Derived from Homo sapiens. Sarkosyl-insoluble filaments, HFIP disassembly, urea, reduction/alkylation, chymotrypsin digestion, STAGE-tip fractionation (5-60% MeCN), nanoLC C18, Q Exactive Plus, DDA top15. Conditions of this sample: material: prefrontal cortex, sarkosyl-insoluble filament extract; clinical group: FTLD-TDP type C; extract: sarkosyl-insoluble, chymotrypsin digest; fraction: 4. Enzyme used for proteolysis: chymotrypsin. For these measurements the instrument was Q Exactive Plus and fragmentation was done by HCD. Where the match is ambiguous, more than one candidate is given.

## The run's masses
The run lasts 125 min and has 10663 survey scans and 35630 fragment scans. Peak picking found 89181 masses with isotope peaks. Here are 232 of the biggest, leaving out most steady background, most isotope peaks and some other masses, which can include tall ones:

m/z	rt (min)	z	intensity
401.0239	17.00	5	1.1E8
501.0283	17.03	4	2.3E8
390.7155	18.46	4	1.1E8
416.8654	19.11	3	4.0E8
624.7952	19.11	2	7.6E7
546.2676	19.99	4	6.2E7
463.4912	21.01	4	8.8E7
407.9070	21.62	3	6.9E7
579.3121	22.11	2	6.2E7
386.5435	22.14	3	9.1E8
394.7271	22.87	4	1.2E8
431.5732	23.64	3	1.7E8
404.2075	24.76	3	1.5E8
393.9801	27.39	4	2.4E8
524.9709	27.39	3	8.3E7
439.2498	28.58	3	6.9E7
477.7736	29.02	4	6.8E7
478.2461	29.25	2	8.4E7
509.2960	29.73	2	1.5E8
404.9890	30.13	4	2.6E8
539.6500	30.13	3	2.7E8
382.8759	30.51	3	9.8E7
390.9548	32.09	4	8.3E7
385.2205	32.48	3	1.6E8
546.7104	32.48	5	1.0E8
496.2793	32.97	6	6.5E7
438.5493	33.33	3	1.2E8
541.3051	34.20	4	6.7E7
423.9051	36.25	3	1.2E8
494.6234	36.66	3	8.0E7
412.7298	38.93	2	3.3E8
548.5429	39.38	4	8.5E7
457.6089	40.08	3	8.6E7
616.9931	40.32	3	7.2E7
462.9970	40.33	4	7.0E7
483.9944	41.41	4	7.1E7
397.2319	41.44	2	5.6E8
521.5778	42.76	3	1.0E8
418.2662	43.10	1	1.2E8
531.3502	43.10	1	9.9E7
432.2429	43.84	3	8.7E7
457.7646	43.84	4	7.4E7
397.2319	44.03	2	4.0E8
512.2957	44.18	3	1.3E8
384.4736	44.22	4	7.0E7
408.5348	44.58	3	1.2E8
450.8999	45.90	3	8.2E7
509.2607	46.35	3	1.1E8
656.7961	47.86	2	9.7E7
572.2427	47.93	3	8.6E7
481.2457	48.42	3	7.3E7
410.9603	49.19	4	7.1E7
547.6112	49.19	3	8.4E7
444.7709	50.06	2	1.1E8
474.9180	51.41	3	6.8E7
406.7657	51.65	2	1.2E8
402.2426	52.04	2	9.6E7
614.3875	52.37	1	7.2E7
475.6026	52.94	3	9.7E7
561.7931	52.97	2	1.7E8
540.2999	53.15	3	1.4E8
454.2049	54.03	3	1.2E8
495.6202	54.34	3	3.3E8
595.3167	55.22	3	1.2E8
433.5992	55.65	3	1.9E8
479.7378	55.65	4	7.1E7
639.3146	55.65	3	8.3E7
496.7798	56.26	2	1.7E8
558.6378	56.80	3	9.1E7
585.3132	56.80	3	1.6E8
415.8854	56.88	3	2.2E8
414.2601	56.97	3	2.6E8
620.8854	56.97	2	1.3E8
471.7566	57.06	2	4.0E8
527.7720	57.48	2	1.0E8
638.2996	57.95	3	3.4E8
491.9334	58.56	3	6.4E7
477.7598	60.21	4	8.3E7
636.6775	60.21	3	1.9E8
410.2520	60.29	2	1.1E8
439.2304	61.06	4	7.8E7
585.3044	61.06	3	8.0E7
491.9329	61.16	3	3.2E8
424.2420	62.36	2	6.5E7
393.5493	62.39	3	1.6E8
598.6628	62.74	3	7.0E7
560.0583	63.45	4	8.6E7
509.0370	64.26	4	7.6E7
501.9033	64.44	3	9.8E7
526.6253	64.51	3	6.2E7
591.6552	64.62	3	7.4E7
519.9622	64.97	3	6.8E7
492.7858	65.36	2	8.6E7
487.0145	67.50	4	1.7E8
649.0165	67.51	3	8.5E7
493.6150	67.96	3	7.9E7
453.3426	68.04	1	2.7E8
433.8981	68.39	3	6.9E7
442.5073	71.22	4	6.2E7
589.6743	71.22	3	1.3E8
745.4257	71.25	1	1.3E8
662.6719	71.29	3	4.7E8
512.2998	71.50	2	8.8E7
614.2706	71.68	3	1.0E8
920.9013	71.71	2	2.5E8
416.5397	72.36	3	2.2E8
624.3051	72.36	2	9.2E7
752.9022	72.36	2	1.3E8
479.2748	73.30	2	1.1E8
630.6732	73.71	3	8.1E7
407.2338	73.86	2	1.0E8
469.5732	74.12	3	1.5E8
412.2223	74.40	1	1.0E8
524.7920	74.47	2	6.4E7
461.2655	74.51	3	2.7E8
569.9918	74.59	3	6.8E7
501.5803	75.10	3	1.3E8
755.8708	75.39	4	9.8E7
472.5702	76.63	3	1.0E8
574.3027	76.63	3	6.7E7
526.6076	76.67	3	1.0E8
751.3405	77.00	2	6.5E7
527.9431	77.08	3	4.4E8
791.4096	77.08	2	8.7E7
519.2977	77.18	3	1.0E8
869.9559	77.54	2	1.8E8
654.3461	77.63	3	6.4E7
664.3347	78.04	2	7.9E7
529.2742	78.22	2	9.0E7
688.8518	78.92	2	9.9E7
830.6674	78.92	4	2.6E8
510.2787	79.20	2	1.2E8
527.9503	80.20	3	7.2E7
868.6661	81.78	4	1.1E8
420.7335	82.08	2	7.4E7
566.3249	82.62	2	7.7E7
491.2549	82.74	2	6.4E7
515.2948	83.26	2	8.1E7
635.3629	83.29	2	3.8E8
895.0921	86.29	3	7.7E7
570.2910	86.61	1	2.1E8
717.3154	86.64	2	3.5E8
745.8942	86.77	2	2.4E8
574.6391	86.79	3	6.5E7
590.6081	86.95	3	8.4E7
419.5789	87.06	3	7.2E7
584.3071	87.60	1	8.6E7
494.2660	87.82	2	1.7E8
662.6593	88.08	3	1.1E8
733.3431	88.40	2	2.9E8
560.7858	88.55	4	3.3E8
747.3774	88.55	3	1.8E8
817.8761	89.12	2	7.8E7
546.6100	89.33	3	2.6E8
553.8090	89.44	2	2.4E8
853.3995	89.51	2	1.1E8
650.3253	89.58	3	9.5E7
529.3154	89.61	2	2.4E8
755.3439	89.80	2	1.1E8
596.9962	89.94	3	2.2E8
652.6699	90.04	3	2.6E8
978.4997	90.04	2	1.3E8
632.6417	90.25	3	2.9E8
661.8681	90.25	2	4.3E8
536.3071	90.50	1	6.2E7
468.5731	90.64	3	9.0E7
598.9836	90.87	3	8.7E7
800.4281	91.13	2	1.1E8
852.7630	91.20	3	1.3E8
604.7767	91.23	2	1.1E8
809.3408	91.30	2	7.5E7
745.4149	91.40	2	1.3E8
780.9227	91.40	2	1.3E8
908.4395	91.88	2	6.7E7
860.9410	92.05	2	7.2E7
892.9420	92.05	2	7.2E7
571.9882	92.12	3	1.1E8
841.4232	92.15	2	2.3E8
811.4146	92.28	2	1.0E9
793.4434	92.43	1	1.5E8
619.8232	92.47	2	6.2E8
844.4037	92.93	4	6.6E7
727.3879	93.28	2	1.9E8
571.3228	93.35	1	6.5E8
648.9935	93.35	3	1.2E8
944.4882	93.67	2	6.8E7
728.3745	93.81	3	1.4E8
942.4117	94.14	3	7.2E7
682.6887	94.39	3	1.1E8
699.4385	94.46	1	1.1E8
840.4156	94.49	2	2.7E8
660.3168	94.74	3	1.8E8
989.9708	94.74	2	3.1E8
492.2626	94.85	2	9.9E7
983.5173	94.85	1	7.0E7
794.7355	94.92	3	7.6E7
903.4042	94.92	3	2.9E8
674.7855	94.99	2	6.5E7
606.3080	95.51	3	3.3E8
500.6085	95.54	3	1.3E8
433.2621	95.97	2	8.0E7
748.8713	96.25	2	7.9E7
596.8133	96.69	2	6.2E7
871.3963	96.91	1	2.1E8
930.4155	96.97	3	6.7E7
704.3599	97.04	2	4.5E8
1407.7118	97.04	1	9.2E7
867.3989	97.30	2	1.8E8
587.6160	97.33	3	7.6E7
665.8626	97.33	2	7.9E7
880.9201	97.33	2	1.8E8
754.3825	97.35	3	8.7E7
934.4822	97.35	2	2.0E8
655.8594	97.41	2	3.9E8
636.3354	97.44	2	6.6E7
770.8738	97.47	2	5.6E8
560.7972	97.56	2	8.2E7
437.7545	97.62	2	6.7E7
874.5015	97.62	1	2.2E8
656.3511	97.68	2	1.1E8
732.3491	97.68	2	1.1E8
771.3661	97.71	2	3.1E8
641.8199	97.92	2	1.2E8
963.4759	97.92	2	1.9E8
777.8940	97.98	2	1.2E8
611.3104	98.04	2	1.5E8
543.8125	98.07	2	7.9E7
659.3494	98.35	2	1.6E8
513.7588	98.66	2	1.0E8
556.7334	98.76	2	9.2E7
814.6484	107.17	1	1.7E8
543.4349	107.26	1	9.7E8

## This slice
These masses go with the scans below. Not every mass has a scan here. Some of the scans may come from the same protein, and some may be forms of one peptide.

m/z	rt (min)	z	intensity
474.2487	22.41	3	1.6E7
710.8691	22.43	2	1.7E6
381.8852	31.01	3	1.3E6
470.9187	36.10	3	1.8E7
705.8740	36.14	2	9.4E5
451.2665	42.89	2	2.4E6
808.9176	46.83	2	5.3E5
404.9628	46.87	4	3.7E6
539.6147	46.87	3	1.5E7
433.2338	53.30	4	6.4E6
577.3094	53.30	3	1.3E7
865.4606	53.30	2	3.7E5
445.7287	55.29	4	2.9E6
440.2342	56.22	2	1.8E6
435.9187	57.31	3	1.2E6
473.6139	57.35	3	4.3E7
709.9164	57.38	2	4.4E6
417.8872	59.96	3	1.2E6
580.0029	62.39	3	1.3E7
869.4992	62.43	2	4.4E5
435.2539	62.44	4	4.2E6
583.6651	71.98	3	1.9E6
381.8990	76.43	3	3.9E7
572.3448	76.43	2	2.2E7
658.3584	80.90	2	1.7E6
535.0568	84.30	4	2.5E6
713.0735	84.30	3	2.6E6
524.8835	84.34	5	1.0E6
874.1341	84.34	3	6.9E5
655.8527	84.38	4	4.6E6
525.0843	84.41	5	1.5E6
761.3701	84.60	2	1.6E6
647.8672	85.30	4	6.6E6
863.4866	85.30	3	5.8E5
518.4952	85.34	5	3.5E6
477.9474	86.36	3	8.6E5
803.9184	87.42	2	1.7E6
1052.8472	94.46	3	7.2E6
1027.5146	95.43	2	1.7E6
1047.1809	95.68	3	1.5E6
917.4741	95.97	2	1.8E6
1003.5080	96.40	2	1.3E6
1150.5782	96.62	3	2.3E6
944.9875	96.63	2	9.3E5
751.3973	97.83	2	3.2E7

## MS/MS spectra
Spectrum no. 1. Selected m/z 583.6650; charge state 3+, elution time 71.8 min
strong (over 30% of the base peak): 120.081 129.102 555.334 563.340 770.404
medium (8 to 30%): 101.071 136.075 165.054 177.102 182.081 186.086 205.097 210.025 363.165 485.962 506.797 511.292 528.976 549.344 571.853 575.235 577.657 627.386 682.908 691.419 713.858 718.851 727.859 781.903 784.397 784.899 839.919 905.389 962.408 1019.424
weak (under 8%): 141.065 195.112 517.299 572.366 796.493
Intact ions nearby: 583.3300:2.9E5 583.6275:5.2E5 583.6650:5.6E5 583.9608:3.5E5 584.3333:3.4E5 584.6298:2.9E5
Candidate: SRGVRLTELLKQGQY at M+1 - 90%
Assignments: 182.08 y1, 506.80 b9(2+), 563.34 b10(2+), 627.39 b11(2+), 691.42 b12(2+), 682.91 b12-NH3(2+), 577.66 parent-NH3(3+), 101.07 immonium Q, 136.08 immonium Y

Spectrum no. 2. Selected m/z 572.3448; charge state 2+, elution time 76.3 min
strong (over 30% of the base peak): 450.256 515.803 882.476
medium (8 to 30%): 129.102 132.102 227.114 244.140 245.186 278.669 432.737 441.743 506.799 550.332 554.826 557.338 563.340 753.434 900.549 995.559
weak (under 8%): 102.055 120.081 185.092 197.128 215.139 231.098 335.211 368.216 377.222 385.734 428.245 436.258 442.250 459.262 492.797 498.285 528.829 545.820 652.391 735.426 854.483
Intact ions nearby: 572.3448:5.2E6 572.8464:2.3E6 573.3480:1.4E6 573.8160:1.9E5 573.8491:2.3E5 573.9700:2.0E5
Candidate: SRGVRLTELL - 99%
Assignments: 132.10 y1, 245.19 y2, 900.55 y8, 528.83 y9(2+), 244.14 b2, 278.67 b5(2+), 335.21 b6(2+), 385.73 b7(2+), 450.26 b8(2+), 506.80 b9(2+), 227.11 b2-NH3, 652.39 b6-NH3, 753.43 b7-NH3, 377.22 b7-NH3(2+), 882.48 b8-NH3, 441.74 b8-NH3(2+), 995.56 b9-NH3, 498.29 b9-NH3(2+), 563.34 parent-H2O(2+), 197.13 int. LT-H2O, 215.14 int. LT, 231.10 int. TE, 102.06 immonium E

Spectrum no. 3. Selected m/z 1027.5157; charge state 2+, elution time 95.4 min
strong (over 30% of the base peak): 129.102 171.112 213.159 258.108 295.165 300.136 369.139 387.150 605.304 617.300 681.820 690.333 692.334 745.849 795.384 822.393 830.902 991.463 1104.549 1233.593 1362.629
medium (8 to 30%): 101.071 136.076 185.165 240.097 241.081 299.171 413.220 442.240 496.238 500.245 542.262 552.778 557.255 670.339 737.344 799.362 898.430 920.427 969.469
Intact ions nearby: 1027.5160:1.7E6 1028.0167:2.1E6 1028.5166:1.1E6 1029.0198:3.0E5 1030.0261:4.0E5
Candidate: KQGQYSPMAIEEQVAVIY - 99%
Assignments: 295.17 y2, 442.24 b4, 605.30 b5, 692.33 b6, 920.43 b8, 991.46 b9, 496.24 b9(2+), 1104.55 b10, 552.78 b10(2+), 1233.59 b11, 617.30 b11(2+), 1362.63 b12, 681.82 b12(2+), 745.85 b13(2+), 795.38 b14(2+), 830.90 b15(2+), 822.39 b15-NH3(2+), 171.11 int. VA, 185.17 int. VI-CO, 213.16 int. VI, 240.10 int. EQ-H2O, 258.11 int. EQ, 299.17 int. QVA, 300.14 int. PMA, 369.14 int. EEQ-H2O, 387.15 int. EEQ, 413.22 int. PMAI, 542.26 int. PMAIE, 101.07 immonium Q, 136.08 immonium Y

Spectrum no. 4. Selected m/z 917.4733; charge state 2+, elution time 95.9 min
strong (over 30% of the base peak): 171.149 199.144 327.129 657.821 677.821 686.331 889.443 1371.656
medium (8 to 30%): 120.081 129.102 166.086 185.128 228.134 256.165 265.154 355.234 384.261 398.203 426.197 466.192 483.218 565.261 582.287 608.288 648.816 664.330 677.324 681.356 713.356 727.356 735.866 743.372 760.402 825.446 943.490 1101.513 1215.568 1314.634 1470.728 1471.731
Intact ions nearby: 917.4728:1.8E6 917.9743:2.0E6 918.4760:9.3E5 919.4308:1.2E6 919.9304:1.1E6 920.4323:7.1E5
Candidate: KGM[Oxidation]SLNLEPDNVGVVVF - 99%
Assignments: 166.09 y1, 265.15 y2, 760.40 b7, 889.44 b8, 1215.57 b11, 608.29 b11(2+), 1314.63 b12, 657.82 b12(2+), 1371.66 b13, 686.33 b13(2+), 1470.73 b14, 735.87 b14(2+), 743.37 b7-NH3, 825.45 b8-CH4SO, 648.82 b12-H2O(2+), 677.32 b13-H2O(2+), 677.82 b13-NH3(2+), 727.36 b14-NH3(2+), 171.15 int. VV-CO, 199.14 int. VV, 228.13 int. LN, 256.17 int. VGV, 327.13 int. PDN, 355.23 int. VGVV, 426.20 int. PDNV, 483.22 int. PDNVG, 582.29 int. PDNVGV, 120.08 immonium F, 1471.73 b14 13C

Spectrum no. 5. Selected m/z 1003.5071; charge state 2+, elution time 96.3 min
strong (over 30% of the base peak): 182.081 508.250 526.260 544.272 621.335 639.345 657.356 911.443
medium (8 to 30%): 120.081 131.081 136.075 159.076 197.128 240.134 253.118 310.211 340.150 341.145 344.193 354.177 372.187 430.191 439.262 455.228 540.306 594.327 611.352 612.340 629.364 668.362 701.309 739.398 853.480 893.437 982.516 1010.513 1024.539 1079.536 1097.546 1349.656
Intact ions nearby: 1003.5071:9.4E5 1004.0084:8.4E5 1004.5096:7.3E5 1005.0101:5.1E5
Candidate: GGGSLTALPVIETQAGDVSAY - 90%
Assignments: 182.08 y1, 253.12 y2, 340.15 y3, 1349.66 y13, 372.19 b5, 544.27 b7, 657.36 b8, 853.48 b10, 354.18 b5-H2O, 455.23 b6-H2O, 526.26 b7-H2O, 639.35 b8-H2O, 344.19 a5, 629.36 a8, 131.08 int. SA-CO, 159.08 int. SA, 197.13 int. PV, 310.21 int. LPV, 430.19 int. ETQA, 540.31 int. PVIET, 668.36 int. PVIETQ, 136.08 immonium Y

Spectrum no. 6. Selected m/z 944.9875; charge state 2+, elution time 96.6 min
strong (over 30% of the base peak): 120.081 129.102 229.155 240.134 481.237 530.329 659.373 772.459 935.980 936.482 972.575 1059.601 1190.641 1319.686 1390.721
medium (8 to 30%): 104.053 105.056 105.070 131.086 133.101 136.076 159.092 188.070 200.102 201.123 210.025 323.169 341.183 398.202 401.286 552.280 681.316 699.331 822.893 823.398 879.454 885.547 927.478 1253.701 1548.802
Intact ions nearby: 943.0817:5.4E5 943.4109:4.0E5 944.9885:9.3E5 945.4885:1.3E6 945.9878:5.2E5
Candidate: [Gln->pyro-Glu]-QKTGTAEMSSILEERIL - 99%
Assignments: 401.29 y3, 530.33 y4, 659.37 y5, 772.46 y6, 885.55 y7, 972.58 y8, 1059.60 y9, 1190.64 y10, 1319.69 y11, 1390.72 y12, 1548.80 y14, 240.13 b2, 341.18 b3, 398.20 b4, 699.33 b7, 822.89 b15(2+), 323.17 b3-H2O, 481.24 b5-H2O, 552.28 b6-H2O, 681.32 b7-H2O, 935.98 parent-H2O(2+), 936.48 parent-NH3(2+), 201.12 int. SI, 104.05 immonium M, 823.40 b15(2+) 13C

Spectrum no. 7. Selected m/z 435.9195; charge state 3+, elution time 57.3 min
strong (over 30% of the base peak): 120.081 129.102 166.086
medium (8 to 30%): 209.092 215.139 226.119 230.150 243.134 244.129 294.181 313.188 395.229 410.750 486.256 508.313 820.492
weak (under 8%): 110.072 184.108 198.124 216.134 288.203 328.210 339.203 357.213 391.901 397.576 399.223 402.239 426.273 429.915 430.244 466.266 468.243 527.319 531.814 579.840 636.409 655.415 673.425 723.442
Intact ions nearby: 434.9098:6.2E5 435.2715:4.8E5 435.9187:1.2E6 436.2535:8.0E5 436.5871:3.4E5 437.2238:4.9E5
Candidate: DKLEPSKITKF - 99%
Assignments: 166.09 y1, 294.18 y2, 395.23 y3, 508.31 y4, 636.41 y5, 723.44 y6, 820.49 y7, 410.75 y7(2+), 531.81 y9(2+), 397.58 y10(3+), 244.13 b2, 357.21 b3, 486.26 b4, 402.24 y7-NH3(2+), 466.27 y8-H2O(2+), 226.12 b2-H2O, 339.20 b3-H2O, 468.24 b4-H2O, 216.13 a2, 429.92 parent-H2O(3+), 430.24 parent-NH3(3+), 215.14 int. IT, 230.15 int. TK, 243.13 int. LE, 313.19 int. PSK, 426.27 int. PSKI, 527.32 int. PSKIT, 655.42 int. PSKITK, 120.08 immonium F

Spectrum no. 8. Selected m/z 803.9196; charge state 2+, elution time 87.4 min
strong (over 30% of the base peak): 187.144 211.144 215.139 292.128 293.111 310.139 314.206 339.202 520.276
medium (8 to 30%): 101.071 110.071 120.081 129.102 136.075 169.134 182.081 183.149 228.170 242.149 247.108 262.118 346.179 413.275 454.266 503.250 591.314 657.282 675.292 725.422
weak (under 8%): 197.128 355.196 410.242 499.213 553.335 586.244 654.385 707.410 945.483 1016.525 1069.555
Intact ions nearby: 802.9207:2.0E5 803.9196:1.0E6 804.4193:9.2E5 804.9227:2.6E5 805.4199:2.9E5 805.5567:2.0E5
Candidate: TIVVSATASDAAPLQY - 99%
Assignments: 182.08 y1, 310.14 y2, 520.28 y4, 591.31 y5, 215.14 b2, 314.21 b3, 413.28 b4, 945.48 b10, 1016.53 b11, 292.13 y2-H2O, 293.11 y2-NH3, 503.25 y4-NH3, 197.13 b2-H2O, 553.34 b6-H2O, 654.39 b7-H2O, 725.42 b8-H2O, 1069.56 b12-H2O, 187.14 a2, 183.15 int. PL-CO, 211.14 int. PL, 242.15 int. LQ, 339.20 int. PLQ, 410.24 int. APLQ, 101.07 immonium Q, 136.08 immonium Y

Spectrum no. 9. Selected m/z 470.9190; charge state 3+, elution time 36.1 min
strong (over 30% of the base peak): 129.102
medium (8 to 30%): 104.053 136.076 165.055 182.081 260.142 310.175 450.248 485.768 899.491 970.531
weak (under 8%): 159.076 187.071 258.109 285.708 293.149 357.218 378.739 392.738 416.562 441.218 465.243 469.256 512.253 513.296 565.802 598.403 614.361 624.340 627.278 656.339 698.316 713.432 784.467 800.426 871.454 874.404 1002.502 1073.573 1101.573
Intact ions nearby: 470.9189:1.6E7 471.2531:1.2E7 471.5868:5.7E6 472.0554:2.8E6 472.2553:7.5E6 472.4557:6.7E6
Candidate: VKRLTDADAMKY - 99%
Assignments: 182.08 y1, 310.18 y2, 441.22 y3, 512.25 y4, 627.28 y5, 698.32 y6, 656.34 y11(2+), 598.40 b5, 713.43 b6, 357.22 b6(2+), 784.47 b7, 392.74 b7(2+), 899.49 b8, 450.25 b8(2+), 970.53 b9, 485.77 b9(2+), 1101.57 b10, 293.15 y2-NH3, 1073.57 a10, 465.24 parent-NH3(3+), 159.08 int. DA-CO, 187.07 int. DA, 258.11 int. ADA, 260.14 int. MK, 104.05 immonium M, 136.08 immonium Y

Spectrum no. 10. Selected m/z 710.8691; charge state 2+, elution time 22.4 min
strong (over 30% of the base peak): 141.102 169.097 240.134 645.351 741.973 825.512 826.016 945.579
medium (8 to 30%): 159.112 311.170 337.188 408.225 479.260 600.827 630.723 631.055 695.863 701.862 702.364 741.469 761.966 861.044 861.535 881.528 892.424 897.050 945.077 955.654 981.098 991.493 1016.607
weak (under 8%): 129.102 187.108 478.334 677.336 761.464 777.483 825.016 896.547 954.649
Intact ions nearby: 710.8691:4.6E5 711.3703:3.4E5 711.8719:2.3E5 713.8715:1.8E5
Candidate: SVSRVGSAAQTRAM - 99%
Assignments: 677.34 y6, 892.42 y9, 991.49 y10, 187.11 b2, 337.19 b7(2+), 408.23 b9(2+), 600.83 b12(2+), 169.10 b2-H2O, 159.11 a2, 701.86 parent-H2O(2+), 702.36 parent-NH3(2+)

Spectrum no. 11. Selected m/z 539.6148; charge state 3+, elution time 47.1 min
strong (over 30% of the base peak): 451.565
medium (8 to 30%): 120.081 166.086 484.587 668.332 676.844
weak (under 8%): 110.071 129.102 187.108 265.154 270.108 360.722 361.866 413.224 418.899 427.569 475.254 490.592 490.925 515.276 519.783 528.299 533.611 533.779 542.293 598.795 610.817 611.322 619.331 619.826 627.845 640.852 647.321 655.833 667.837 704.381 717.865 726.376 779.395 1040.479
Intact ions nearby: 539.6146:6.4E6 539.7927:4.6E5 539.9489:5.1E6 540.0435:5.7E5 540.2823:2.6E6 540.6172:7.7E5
Candidate: RRPPGREAYPGDVF - 90%
Assignments: 166.09 y1, 265.15 y2, 360.72 b6(2+), 542.29 b9(2+), 619.33 b11(2+), 676.84 b12(2+), 726.38 b13(2+), 533.78 b9-NH3(2+), 610.82 b11-NH3(2+), 667.84 b12-H2O(2+), 668.33 b12-NH3(2+), 717.87 b13-NH3(2+), 533.61 parent-H2O(3+), 270.11 int. PGD, 120.08 immonium F, 611.32 b11-NH3(2+) 13C

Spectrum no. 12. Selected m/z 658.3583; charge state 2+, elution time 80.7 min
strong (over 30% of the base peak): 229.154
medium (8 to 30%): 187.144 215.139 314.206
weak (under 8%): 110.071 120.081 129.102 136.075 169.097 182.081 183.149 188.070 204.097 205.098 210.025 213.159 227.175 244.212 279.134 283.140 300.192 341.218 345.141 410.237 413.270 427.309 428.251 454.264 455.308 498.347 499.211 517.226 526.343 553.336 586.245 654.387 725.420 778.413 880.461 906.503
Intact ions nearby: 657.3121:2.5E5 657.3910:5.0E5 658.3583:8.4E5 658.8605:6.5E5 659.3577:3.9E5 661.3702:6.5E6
Against scan 8, the neutral mass is about 291.12 Da lighter. Shared peaks include that scan's b2, b3 and b4. Moved by the same mass: that scan's y4 to 229.15 (y2 here), y5 to 300.19 (y3 here).
Candidate: TIVVSATASDAAPL - 90%
Assignments: 229.15 y2, 300.19 y3, 215.14 b2, 314.21 b3, 413.27 b4, 553.34 b6-H2O, 654.39 b7-H2O, 725.42 b8-H2O, 187.14 a2, 169.10 int. AP, 213.16 int. IV, 345.14 int. ASDA

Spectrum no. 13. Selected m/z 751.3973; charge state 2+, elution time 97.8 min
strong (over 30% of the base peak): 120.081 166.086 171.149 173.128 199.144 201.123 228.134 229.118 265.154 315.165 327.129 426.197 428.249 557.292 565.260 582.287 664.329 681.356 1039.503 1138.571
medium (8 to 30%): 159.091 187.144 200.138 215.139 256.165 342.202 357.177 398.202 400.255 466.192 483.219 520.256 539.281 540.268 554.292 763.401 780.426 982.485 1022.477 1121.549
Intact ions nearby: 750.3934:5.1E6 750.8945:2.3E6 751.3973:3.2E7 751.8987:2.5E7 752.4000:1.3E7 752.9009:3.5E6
Compared with scan 4, the neutral mass is about 332.15 Da lighter. The peaks in common include that scan's y1 and y2. Moved by the same mass: scan 4's b7 to 428.25 (b4 here), b8 to 557.29 (b5 here), b12 to 982.49 (b9 here), b13 to 1039.50 (b10 here), b14 to 1138.57 (b11 here).
Candidate: SLNLEPDNVGVVVF - 99%
Assignments: 166.09 y1, 265.15 y2, 201.12 b2, 315.17 b3, 428.25 b4, 557.29 b5, 982.49 b9, 1039.50 b10, 1138.57 b11, 539.28 b5-H2O, 540.27 b5-NH3, 1022.48 b10-NH3, 1121.55 b11-NH3, 173.13 a2, 400.26 a4, 171.15 int. VV-CO, 199.14 int. VV, 200.14 int. LN-CO, 228.13 int. LN, 256.17 int. VGV, 327.13 int. PDN, 357.18 int. NLE, 426.20 int. PDNV, 483.22 int. PDNVG, 582.29 int. PDNVGV, 120.08 immonium F

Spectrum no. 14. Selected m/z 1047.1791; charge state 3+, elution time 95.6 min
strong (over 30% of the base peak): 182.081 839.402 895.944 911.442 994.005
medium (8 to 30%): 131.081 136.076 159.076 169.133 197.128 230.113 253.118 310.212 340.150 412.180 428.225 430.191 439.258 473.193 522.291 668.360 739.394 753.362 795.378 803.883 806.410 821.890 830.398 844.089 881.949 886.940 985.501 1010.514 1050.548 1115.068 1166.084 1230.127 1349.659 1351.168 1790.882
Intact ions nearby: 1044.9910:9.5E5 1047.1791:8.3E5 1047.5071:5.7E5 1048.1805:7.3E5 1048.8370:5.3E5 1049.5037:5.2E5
Against scan 5, the neutral mass is about 1133.52 Da heavier. Recurring here: that scan's y1, y2, y3 and y13. Moved by the same mass: that scan's b8 to 1790.88 (b18 here).
Candidate: ERAAKMNDAFGGGSLTALPVIETQAGDVSAY - 90%
Assignments: 182.08 y1, 253.12 y2, 340.15 y3, 1349.66 y13, 428.23 b4, 753.36 b15(2+), 803.88 b16(2+), 839.40 b17(2+), 1790.88 b18, 895.94 b18(2+), 994.01 b20(2+), 1050.55 b21(2+), 1115.07 b22(2+), 1351.17 b27(2+), 795.38 b16-NH3(2+), 830.40 b17-H2O(2+), 886.94 b18-H2O(2+), 985.50 b20-NH3(2+), 131.08 int. SA-CO, 159.08 int. SA, 169.13 int. PV-CO, 197.13 int. PV, 230.11 int. TQ, 310.21 int. LPV, 430.19 int. ETQA, 668.36 int. PVIETQ, 136.08 immonium Y

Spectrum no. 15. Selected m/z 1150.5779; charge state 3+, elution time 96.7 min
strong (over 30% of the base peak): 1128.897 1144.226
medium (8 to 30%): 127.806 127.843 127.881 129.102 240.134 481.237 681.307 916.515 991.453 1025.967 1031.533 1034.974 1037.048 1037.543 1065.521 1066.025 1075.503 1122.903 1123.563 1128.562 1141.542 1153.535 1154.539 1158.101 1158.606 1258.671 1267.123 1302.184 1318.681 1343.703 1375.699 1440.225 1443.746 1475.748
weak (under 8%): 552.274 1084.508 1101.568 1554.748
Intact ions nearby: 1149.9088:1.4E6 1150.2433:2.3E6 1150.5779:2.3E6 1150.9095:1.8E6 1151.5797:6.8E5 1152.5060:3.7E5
Candidate: QKTGTAEMSSILEERILGADTSVDLEETGRVL at M+1 - 55%
Assignments: 916.52 y8, 1031.53 y9, 1318.68 y12, 1037.05 y19(2+), 1101.57 y20(2+), 1158.10 y21(2+), 1066.03 b20(2+), 1267.12 b24(2+), 240.13 b2-NH3, 1037.54 y19(2+) 13C, 1158.61 y21(2+) 13C

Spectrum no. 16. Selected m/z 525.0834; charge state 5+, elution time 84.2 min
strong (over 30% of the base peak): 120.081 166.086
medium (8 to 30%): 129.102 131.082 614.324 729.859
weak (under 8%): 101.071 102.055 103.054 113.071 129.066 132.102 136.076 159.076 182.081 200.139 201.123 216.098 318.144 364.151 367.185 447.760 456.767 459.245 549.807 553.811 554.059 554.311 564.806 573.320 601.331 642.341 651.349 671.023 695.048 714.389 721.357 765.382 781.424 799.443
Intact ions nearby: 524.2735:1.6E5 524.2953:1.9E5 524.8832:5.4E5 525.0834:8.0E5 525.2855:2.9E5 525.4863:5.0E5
Candidate: GTIRADGKISEQSDAKLKEIVTNF at M+1 - 70%; GTIRADGKISEQSDAKLKEIVTN[Deamidated]F - 20%
Assignments for the leading candidate: 166.09 y1, 159.08 b2, 614.32 b6, 799.44 b8, 456.77 b9(2+), 564.81 b11(2+), 729.86 b14(2+), 765.38 b15(2+), 714.39 b20(3+), 364.15 y3-NH3, 781.42 b8-H2O, 447.76 b9-H2O(2+), 721.36 b14-NH3(2+), 131.08 a2, 200.14 int. AK, 201.12 int. IS, 216.10 int. QS, 101.07 immonium Q, 102.06 immonium E, 120.08 immonium F

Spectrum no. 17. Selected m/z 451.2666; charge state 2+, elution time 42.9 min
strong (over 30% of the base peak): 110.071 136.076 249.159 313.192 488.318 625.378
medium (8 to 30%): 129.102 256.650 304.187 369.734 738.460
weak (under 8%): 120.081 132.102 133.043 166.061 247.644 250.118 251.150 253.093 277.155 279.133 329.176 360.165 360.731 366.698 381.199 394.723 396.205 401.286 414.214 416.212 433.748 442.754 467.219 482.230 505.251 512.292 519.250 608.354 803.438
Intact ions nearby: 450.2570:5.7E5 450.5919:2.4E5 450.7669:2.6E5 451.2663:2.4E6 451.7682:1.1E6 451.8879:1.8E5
Candidate: YLHSRLL - 99%
Assignments: 132.10 y1, 401.29 y3, 488.32 y4, 625.38 y5, 313.19 y5(2+), 738.46 y6, 369.73 y6(2+), 277.16 b2, 414.21 b3, 329.18 b5(2+), 608.35 y5-NH3, 304.19 y5-H2O(2+), 360.73 y6-H2O(2+), 396.21 b3-H2O, 249.16 a2, 442.75 parent-NH3(2+), 251.15 int. LH, 381.20 int. HSR, 110.07 immonium H, 136.08 immonium Y

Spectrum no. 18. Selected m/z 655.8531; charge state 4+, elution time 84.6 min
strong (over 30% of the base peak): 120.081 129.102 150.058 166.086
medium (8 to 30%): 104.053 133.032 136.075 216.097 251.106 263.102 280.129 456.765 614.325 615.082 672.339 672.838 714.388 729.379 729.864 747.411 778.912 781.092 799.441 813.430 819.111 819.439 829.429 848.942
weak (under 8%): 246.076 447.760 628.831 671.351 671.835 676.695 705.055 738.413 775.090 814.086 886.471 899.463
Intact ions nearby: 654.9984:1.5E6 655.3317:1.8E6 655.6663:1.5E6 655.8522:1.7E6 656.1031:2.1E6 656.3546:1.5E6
Candidate: GTIRADGKISEQSDAKLKEIVTNF - 99%
Assignments: 166.09 y1, 280.13 y2, 614.33 b6, 671.35 b7, 799.44 b8, 456.77 b9(2+), 628.83 b12(2+), 729.86 b14(2+), 829.43 b16(2+), 676.70 b19(3+), 714.39 b20(3+), 747.41 b21(3+), 781.09 b22(3+), 819.11 b23(3+), 263.10 y2-NH3, 447.76 b9-H2O(2+), 216.10 int. QS, 120.08 immonium F

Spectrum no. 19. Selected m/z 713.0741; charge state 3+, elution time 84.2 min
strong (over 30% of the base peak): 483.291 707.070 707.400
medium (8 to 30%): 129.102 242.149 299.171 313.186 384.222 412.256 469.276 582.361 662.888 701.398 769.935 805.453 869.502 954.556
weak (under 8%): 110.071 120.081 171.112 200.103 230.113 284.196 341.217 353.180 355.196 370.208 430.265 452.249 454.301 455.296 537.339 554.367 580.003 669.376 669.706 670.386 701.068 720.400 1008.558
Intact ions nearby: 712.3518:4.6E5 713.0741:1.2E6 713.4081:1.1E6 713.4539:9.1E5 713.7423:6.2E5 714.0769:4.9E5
Candidate: QTGIKAVDSLVPIGRGQREL - 90%
Assignments: 662.89 y12(2+), 720.40 y13(2+), 769.94 y14(2+), 805.45 y15(2+), 869.50 y16(2+), 954.56 y18(2+), 670.39 y19(3+), 230.11 b2, 1008.56 y9-NH3, 707.07 parent-H2O(3+), 707.40 parent-NH3(3+), 171.11 int. GI

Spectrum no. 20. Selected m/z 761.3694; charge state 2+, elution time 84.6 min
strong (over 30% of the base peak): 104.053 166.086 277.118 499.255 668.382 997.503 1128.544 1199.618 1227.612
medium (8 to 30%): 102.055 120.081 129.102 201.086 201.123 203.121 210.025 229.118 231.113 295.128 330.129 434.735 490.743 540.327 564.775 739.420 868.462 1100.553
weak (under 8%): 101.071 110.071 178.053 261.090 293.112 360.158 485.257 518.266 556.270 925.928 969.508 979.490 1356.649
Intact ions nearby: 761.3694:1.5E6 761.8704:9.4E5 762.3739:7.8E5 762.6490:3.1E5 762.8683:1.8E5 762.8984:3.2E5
Candidate: GLRNVQAEEMVEF - 99%
Assignments: 166.09 y1, 295.13 y2, 540.33 b5, 668.38 b6, 739.42 b7, 868.46 b8, 434.74 b8(2+), 997.50 b9, 499.26 b9(2+), 1128.54 b10, 564.78 b10(2+), 1227.61 b11, 1356.65 b12, 277.12 y2-H2O, 979.49 b9-H2O, 490.74 b9-NH3(2+), 969.51 a9, 1100.55 a10, 1199.62 a11, 201.09 int. AE, 201.12 int. VE-CO, 229.12 int. VE, 261.09 int. EM, 330.13 int. AEE, 360.16 int. EMV, 101.07 immonium Q, 102.06 immonium E, 104.05 immonium M, 120.08 immonium F

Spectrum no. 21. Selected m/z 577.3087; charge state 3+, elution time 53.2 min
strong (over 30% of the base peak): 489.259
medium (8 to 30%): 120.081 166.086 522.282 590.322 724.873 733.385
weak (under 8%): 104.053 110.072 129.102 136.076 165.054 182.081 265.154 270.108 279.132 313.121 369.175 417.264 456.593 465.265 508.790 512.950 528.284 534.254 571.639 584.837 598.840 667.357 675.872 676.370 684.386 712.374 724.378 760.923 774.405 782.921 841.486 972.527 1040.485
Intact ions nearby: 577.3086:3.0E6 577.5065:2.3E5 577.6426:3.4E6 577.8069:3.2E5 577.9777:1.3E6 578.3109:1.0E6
Against scan 11, this peptide measures about 113.08 Da heavier. Shared peaks include that scan's y1 and y2. Shifted by that mass, divided by the ion's charge: scan 11's b6(2+) to 417.26 (b7(2+) here), b9(2+) to 598.84 (b10(2+) here), b11(2+) to 675.87 (b12(2+) here), b12(2+) to 733.39 (b13(2+) here), b13(2+) to 782.92 (b14(2+) here).
Candidate: LRRPPGREAYPGDVF - 90%
Assignments: 166.09 y1, 265.15 y2, 534.25 y5, 417.26 b7(2+), 598.84 b10(2+), 675.87 b12(2+), 733.39 b13(2+), 782.92 b14(2+), 508.79 b9-NH3(2+), 590.32 b10-NH3(2+), 667.36 b12-NH3(2+), 724.38 b13-H2O(2+), 724.87 b13-NH3(2+), 774.41 b14-NH3(2+), 270.11 int. PGD, 369.18 int. PGDV, 120.08 immonium F, 136.08 immonium Y

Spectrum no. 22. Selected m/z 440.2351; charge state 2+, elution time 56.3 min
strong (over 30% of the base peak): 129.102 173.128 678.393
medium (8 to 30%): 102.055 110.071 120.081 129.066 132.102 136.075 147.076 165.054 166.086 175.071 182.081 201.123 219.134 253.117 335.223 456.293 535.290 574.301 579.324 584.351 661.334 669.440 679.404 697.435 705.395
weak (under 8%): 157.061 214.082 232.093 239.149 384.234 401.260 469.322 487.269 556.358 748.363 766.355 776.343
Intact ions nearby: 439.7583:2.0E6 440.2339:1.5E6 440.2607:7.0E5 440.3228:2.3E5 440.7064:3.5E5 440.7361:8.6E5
Candidate: SSGLKGMSL - 99%
Assignments: 132.10 y1, 219.13 y2, 535.29 y5, 705.40 y7, 175.07 b2, 232.09 b3, 661.33 b7, 748.36 b8, 201.12 y2-H2O, 157.06 b2-H2O, 214.08 b3-H2O, 147.08 a2
Likely co-fragmented peptide: SLVRQLY, 2+, precursor 439.76. Ions: 182.08 y1, 456.29 b4, 579.32 y4, 584.35 b5, 678.39 y5, 697.44 b6

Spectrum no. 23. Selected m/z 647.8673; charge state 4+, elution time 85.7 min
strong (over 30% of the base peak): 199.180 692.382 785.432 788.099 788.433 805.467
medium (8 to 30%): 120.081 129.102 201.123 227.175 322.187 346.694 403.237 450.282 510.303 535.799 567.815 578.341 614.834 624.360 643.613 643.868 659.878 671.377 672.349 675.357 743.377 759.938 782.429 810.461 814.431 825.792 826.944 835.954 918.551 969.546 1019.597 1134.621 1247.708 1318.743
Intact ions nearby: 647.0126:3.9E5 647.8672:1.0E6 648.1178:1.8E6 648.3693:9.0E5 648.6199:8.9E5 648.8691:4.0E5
Candidate: IIGDRQTGKTSIAIDTIINQKRF - 99%
Assignments: 322.19 y2, 450.28 y3, 578.34 y4, 692.38 y5, 346.69 y5(2+), 805.47 y6, 403.24 y6(2+), 918.55 y7, 1019.60 y8, 510.30 y8(2+), 1134.62 y9, 567.82 y9(2+), 1247.71 y10, 624.36 y10(2+), 1318.74 y11, 659.88 y11(2+), 759.94 y13(2+), 810.46 y14(2+), 788.10 y21(3+), 825.79 y22(3+), 227.18 b2, 969.55 b9, 535.80 b10(2+), 671.38 b13(2+), 785.43 b15(2+), 835.95 b16(2+), 675.36 y5-NH3, 788.43 y6-NH3, 826.94 b16-H2O(2+), 199.18 a2, 643.61 parent-NH3(4+), 201.12 int. SI, 120.08 immonium F, 643.87 parent-NH3(4+) 13C

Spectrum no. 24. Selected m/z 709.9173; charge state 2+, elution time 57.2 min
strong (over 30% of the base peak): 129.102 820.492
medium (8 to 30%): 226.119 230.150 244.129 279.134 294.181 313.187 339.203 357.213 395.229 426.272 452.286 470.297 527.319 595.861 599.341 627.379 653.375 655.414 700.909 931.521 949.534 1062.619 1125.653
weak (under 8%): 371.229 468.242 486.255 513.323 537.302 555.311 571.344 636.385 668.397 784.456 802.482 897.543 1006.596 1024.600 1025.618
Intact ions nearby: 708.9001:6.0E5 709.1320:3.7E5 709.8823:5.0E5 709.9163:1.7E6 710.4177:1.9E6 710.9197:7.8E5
Against scan 7, the neutral mass is about 113.08 Da heavier. Shared peaks include scan 7's y2, y3 and y7. Moved by the same mass: scan 7's b2 to 357.21 (b3 here), b3 to 470.30 (b4 here), b4 to 599.34 (b5 here).
Candidate: LDKLEPSKITKF - 99%
Assignments: 294.18 y2, 395.23 y3, 820.49 y7, 949.53 y8, 1062.62 y9, 595.86 y10(2+), 653.38 y11(2+), 357.21 b3, 470.30 b4, 599.34 b5, 1024.60 b9, 1125.65 b10, 627.38 b11(2+), 802.48 y7-H2O, 931.52 y8-H2O, 339.20 b3-H2O, 452.29 b4-H2O, 1006.60 b9-H2O, 571.34 a5, 700.91 parent-H2O(2+), 230.15 int. TK, 244.13 int. DK, 313.19 int. PSK, 371.23 int. KLE, 426.27 int. PSKI, 486.26 int. DKLE, 527.32 int. PSKIT, 655.41 int. PSKITK

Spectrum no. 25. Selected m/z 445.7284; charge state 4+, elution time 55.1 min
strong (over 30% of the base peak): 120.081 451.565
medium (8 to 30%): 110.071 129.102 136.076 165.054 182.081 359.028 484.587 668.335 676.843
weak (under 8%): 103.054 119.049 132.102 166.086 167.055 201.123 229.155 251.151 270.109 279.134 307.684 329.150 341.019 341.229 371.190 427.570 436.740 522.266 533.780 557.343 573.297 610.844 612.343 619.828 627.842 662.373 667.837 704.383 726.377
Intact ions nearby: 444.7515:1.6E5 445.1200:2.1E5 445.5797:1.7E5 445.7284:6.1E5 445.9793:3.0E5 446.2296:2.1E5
Compared with scan 11, this peptide measures about 163.06 Da heavier. Shared peaks include that scan's b12(2+) and b13(2+). Shifted by that mass: scan 11's y1 to 329.15 (y2 here).
Candidate: RRPPGREAYPGDVFY - 60%
Assignments: 182.08 y1, 329.15 y2, 676.84 b12(2+), 451.57 b12(3+), 726.38 b13(2+), 484.59 b13(3+), 533.78 b9-NH3(2+), 667.84 b12-H2O(2+), 668.34 b12-NH3(2+), 270.11 int. PGD, 120.08 immonium F, 136.08 immonium Y

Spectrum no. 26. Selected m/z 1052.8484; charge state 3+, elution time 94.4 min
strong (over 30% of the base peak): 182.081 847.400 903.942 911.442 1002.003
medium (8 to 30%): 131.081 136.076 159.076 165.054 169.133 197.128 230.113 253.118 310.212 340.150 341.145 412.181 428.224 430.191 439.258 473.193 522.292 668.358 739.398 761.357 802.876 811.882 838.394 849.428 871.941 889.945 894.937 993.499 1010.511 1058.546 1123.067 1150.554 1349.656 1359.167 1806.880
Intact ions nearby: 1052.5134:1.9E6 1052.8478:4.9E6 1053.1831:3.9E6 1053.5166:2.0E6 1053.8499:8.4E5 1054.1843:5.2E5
Candidate: ERAAKM[Oxidation]NDAFGGGSLTALPVIETQAGDVSAY at M+1 - 90%
Assignments: 182.08 y1, 253.12 y2, 340.15 y3, 1349.66 y13, 428.22 b4, 761.36 b15(2+), 811.88 b16(2+), 847.40 b17(2+), 1806.88 b18, 903.94 b18(2+), 1002.00 b20(2+), 1058.55 b21(2+), 1123.07 b22(2+), 1359.17 b27(2+), 802.88 b16-H2O(2+), 838.39 b17-H2O(2+), 894.94 b18-H2O(2+), 131.08 int. SA-CO, 159.08 int. SA, 169.13 int. PV-CO, 197.13 int. PV, 230.11 int. TQ, 310.21 int. LPV, 430.19 int. ETQA, 439.26 int. PVIE, 668.36 int. PVIETQ, 136.08 immonium Y

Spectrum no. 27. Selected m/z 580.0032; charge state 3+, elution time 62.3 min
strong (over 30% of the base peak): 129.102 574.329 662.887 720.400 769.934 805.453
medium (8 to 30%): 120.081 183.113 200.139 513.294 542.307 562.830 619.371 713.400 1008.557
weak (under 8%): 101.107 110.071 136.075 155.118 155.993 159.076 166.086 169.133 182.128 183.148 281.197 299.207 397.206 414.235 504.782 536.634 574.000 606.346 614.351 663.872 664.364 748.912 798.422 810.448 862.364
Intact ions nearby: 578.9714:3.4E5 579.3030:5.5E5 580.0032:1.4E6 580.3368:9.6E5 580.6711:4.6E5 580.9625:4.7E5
Compared with scan 19, this peptide measures about 399.21 Da lighter. The peaks in common include scan 19's y12(2+), y13(2+), y14(2+) and y15(2+).
Candidate: KAVDSLVPIGRGQREL - 90%
Assignments: 513.29 y9(2+), 562.83 y10(2+), 619.37 y11(2+), 662.89 y12(2+), 720.40 y13(2+), 769.93 y14(2+), 805.45 y15(2+), 200.14 b2, 299.21 b3, 414.24 b4, 614.35 b6, 798.42 y7-NH3, 1008.56 y9-NH3, 504.78 y9-NH3(2+), 182.13 b2-H2O, 183.11 b2-NH3, 281.20 b3-H2O, 397.21 b4-NH3, 101.11 a1, 574.00 parent-H2O(3+), 574.33 parent-NH3(3+)

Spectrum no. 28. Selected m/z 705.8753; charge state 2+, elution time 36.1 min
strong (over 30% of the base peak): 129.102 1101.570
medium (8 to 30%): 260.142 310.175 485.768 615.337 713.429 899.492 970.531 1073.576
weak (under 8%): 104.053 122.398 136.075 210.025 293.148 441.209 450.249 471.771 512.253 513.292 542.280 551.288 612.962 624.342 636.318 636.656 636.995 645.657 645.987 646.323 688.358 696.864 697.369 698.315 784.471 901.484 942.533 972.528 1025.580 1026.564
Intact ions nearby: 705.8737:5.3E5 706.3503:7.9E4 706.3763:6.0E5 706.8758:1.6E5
Same neutral mass as scan 9, in a different charge state and at about the same time. Recurring here: that scan's b8, b8(2+), b9, b9(2+), b10, y2, y4 and y6.
Candidate: VKRLTDADAMKY - 95%
Assignments: 310.18 y2, 512.25 y4, 698.32 y6, 713.43 b6, 784.47 b7, 899.49 b8, 450.25 b8(2+), 970.53 b9, 485.77 b9(2+), 1101.57 b10, 551.29 b10(2+), 615.34 b11(2+), 293.15 y2-NH3, 542.28 b10-H2O(2+), 942.53 a9, 1073.58 a10, 696.86 parent-H2O(2+), 260.14 int. MK, 104.05 immonium M, 136.08 immonium Y, 697.37 parent-H2O(2+) 13C

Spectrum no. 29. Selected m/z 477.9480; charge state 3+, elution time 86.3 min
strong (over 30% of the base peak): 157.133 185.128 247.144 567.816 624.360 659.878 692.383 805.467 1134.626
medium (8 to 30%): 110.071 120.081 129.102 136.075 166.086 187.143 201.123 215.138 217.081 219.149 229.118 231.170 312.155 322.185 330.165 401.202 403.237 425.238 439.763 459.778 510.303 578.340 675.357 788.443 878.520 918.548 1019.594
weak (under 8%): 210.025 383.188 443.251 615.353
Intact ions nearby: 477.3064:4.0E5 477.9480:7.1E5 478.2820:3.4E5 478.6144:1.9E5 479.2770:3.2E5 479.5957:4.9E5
Against scan 23, the neutral mass is about 1156.62 Da lighter. Shared peaks include scan 23's y6(2+), y7, y8, y8(2+), y9, y9(2+), y10(2+) and y11(2+).
Candidate: IAIDTIINQKRF - 99%
Assignments: 166.09 y1, 322.19 y2, 578.34 y4, 692.38 y5, 805.47 y6, 403.24 y6(2+), 918.55 y7, 459.78 y7(2+), 1019.59 y8, 510.30 y8(2+), 1134.63 y9, 567.82 y9(2+), 624.36 y10(2+), 659.88 y11(2+), 185.13 b2, 675.36 y5-NH3, 788.44 y6-NH3, 615.35 y10-H2O(2+), 157.13 a2, 187.14 int. TI-CO, 201.12 int. ID-CO, 215.14 int. TI, 217.08 int. DT, 229.12 int. ID, 312.16 int. IDT-H2O, 330.17 int. IDT, 401.20 int. AIDT, 443.25 int. IDTI, 120.08 immonium F

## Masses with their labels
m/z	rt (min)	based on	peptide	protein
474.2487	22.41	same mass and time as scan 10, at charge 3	SVSRVGSAAQTRAM	ATP5F1A
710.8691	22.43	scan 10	SVSRVGSAAQTRAM	ATP5F1A
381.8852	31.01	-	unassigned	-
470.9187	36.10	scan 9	VKRLTDADAMKY	ATP5F1A
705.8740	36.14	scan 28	VKRLTDADAMKY	ATP5F1A
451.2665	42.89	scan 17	YLHSRLL	ATP5F1A
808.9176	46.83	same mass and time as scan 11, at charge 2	RRPPGREAYPGDVF	ATP5F1A
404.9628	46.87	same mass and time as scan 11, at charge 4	RRPPGREAYPGDVF	ATP5F1A
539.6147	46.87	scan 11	RRPPGREAYPGDVF	ATP5F1A
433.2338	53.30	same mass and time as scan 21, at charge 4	LRRPPGREAYPGDVF	ATP5F1A
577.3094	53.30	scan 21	LRRPPGREAYPGDVF	ATP5F1A
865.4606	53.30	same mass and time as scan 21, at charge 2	LRRPPGREAYPGDVF	ATP5F1A
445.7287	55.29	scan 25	RRPPGREAYPGDVFY (uncertain)	ATP5F1A, if the peptide is right
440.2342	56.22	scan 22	SSGLKGMSL	ATP5F1A
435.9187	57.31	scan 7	DKLEPSKITKF	ATP5F1A
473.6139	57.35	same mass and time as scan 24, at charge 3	LDKLEPSKITKF	ATP5F1A
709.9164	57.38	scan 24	LDKLEPSKITKF	ATP5F1A
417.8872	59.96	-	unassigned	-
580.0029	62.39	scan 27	KAVDSLVPIGRGQREL	ATP5F1A
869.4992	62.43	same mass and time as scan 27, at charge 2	KAVDSLVPIGRGQREL	ATP5F1A
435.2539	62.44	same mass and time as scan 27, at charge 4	KAVDSLVPIGRGQREL	ATP5F1A
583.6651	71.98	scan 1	SRGVRLTELLKQGQY at M+1	ATP5F1A
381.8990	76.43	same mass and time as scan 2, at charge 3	SRGVRLTELL	ATP5F1A
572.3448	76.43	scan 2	SRGVRLTELL	ATP5F1A
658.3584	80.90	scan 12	TIVVSATASDAAPL	ATP5F1A
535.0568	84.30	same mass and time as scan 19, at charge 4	QTGIKAVDSLVPIGRGQREL	ATP5F1A
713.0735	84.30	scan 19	QTGIKAVDSLVPIGRGQREL	ATP5F1A
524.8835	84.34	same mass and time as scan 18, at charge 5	GTIRADGKISEQSDAKLKEIVTNF	ATP5F1A
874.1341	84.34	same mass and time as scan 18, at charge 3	GTIRADGKISEQSDAKLKEIVTNF	ATP5F1A
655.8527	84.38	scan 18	GTIRADGKISEQSDAKLKEIVTNF	ATP5F1A
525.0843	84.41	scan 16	GTIRADGKISEQSDAKLKEIVTNF at M+1 (uncertain)	ATP5F1A
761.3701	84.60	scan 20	GLRNVQAEEMVEF	ATP5F1A
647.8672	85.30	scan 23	IIGDRQTGKTSIAIDTIINQKRF	ATP5F1A
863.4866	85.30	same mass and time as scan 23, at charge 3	IIGDRQTGKTSIAIDTIINQKRF	ATP5F1A
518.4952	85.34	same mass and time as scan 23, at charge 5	IIGDRQTGKTSIAIDTIINQKRF	ATP5F1A
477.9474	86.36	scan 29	IAIDTIINQKRF	ATP5F1A
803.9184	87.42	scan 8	TIVVSATASDAAPLQY	ATP5F1A
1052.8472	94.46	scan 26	ERAAKM[Oxidation]NDAFGGGSLTALPVIETQAGDVSAY at M+1	ATP5F1A
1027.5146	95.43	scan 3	KQGQYSPMAIEEQVAVIY	ATP5F1A
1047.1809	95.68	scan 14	ERAAKMNDAFGGGSLTALPVIETQAGDVSAY	ATP5F1A
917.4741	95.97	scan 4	KGM[Oxidation]SLNLEPDNVGVVVF	ATP5F1A
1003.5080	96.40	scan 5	GGGSLTALPVIETQAGDVSAY	ATP5F1A
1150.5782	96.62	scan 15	QKTGTAEMSSILEERILGADTSVDLEETGRVL at M+1 (uncertain)	ATP5F1A, if the peptide is right
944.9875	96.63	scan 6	[Gln->pyro-Glu]-QKTGTAEMSSILEERIL	ATP5F1A
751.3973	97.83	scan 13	SLNLEPDNVGVVVF	ATP5F1A

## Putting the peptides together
- Scans 1, 2, 3, 4, 5, 6, 7, 8, 9, 10, 11, 12, 13, 14, 16, 17, 18, 19, 20, 21, 22, 23, 24, 26, 27, 28 and 29: 24 peptides of ATP synthase F(1) complex subunit alpha, mitochondrial (ATP5F1A, P25705). These scans cover residues 44-60, 86-119, 190-232, 260-287, 328-380, 413-426, 462-489, 496-507 and 524-547 of its 553 residues. Scans 15 and 25 may belong here too.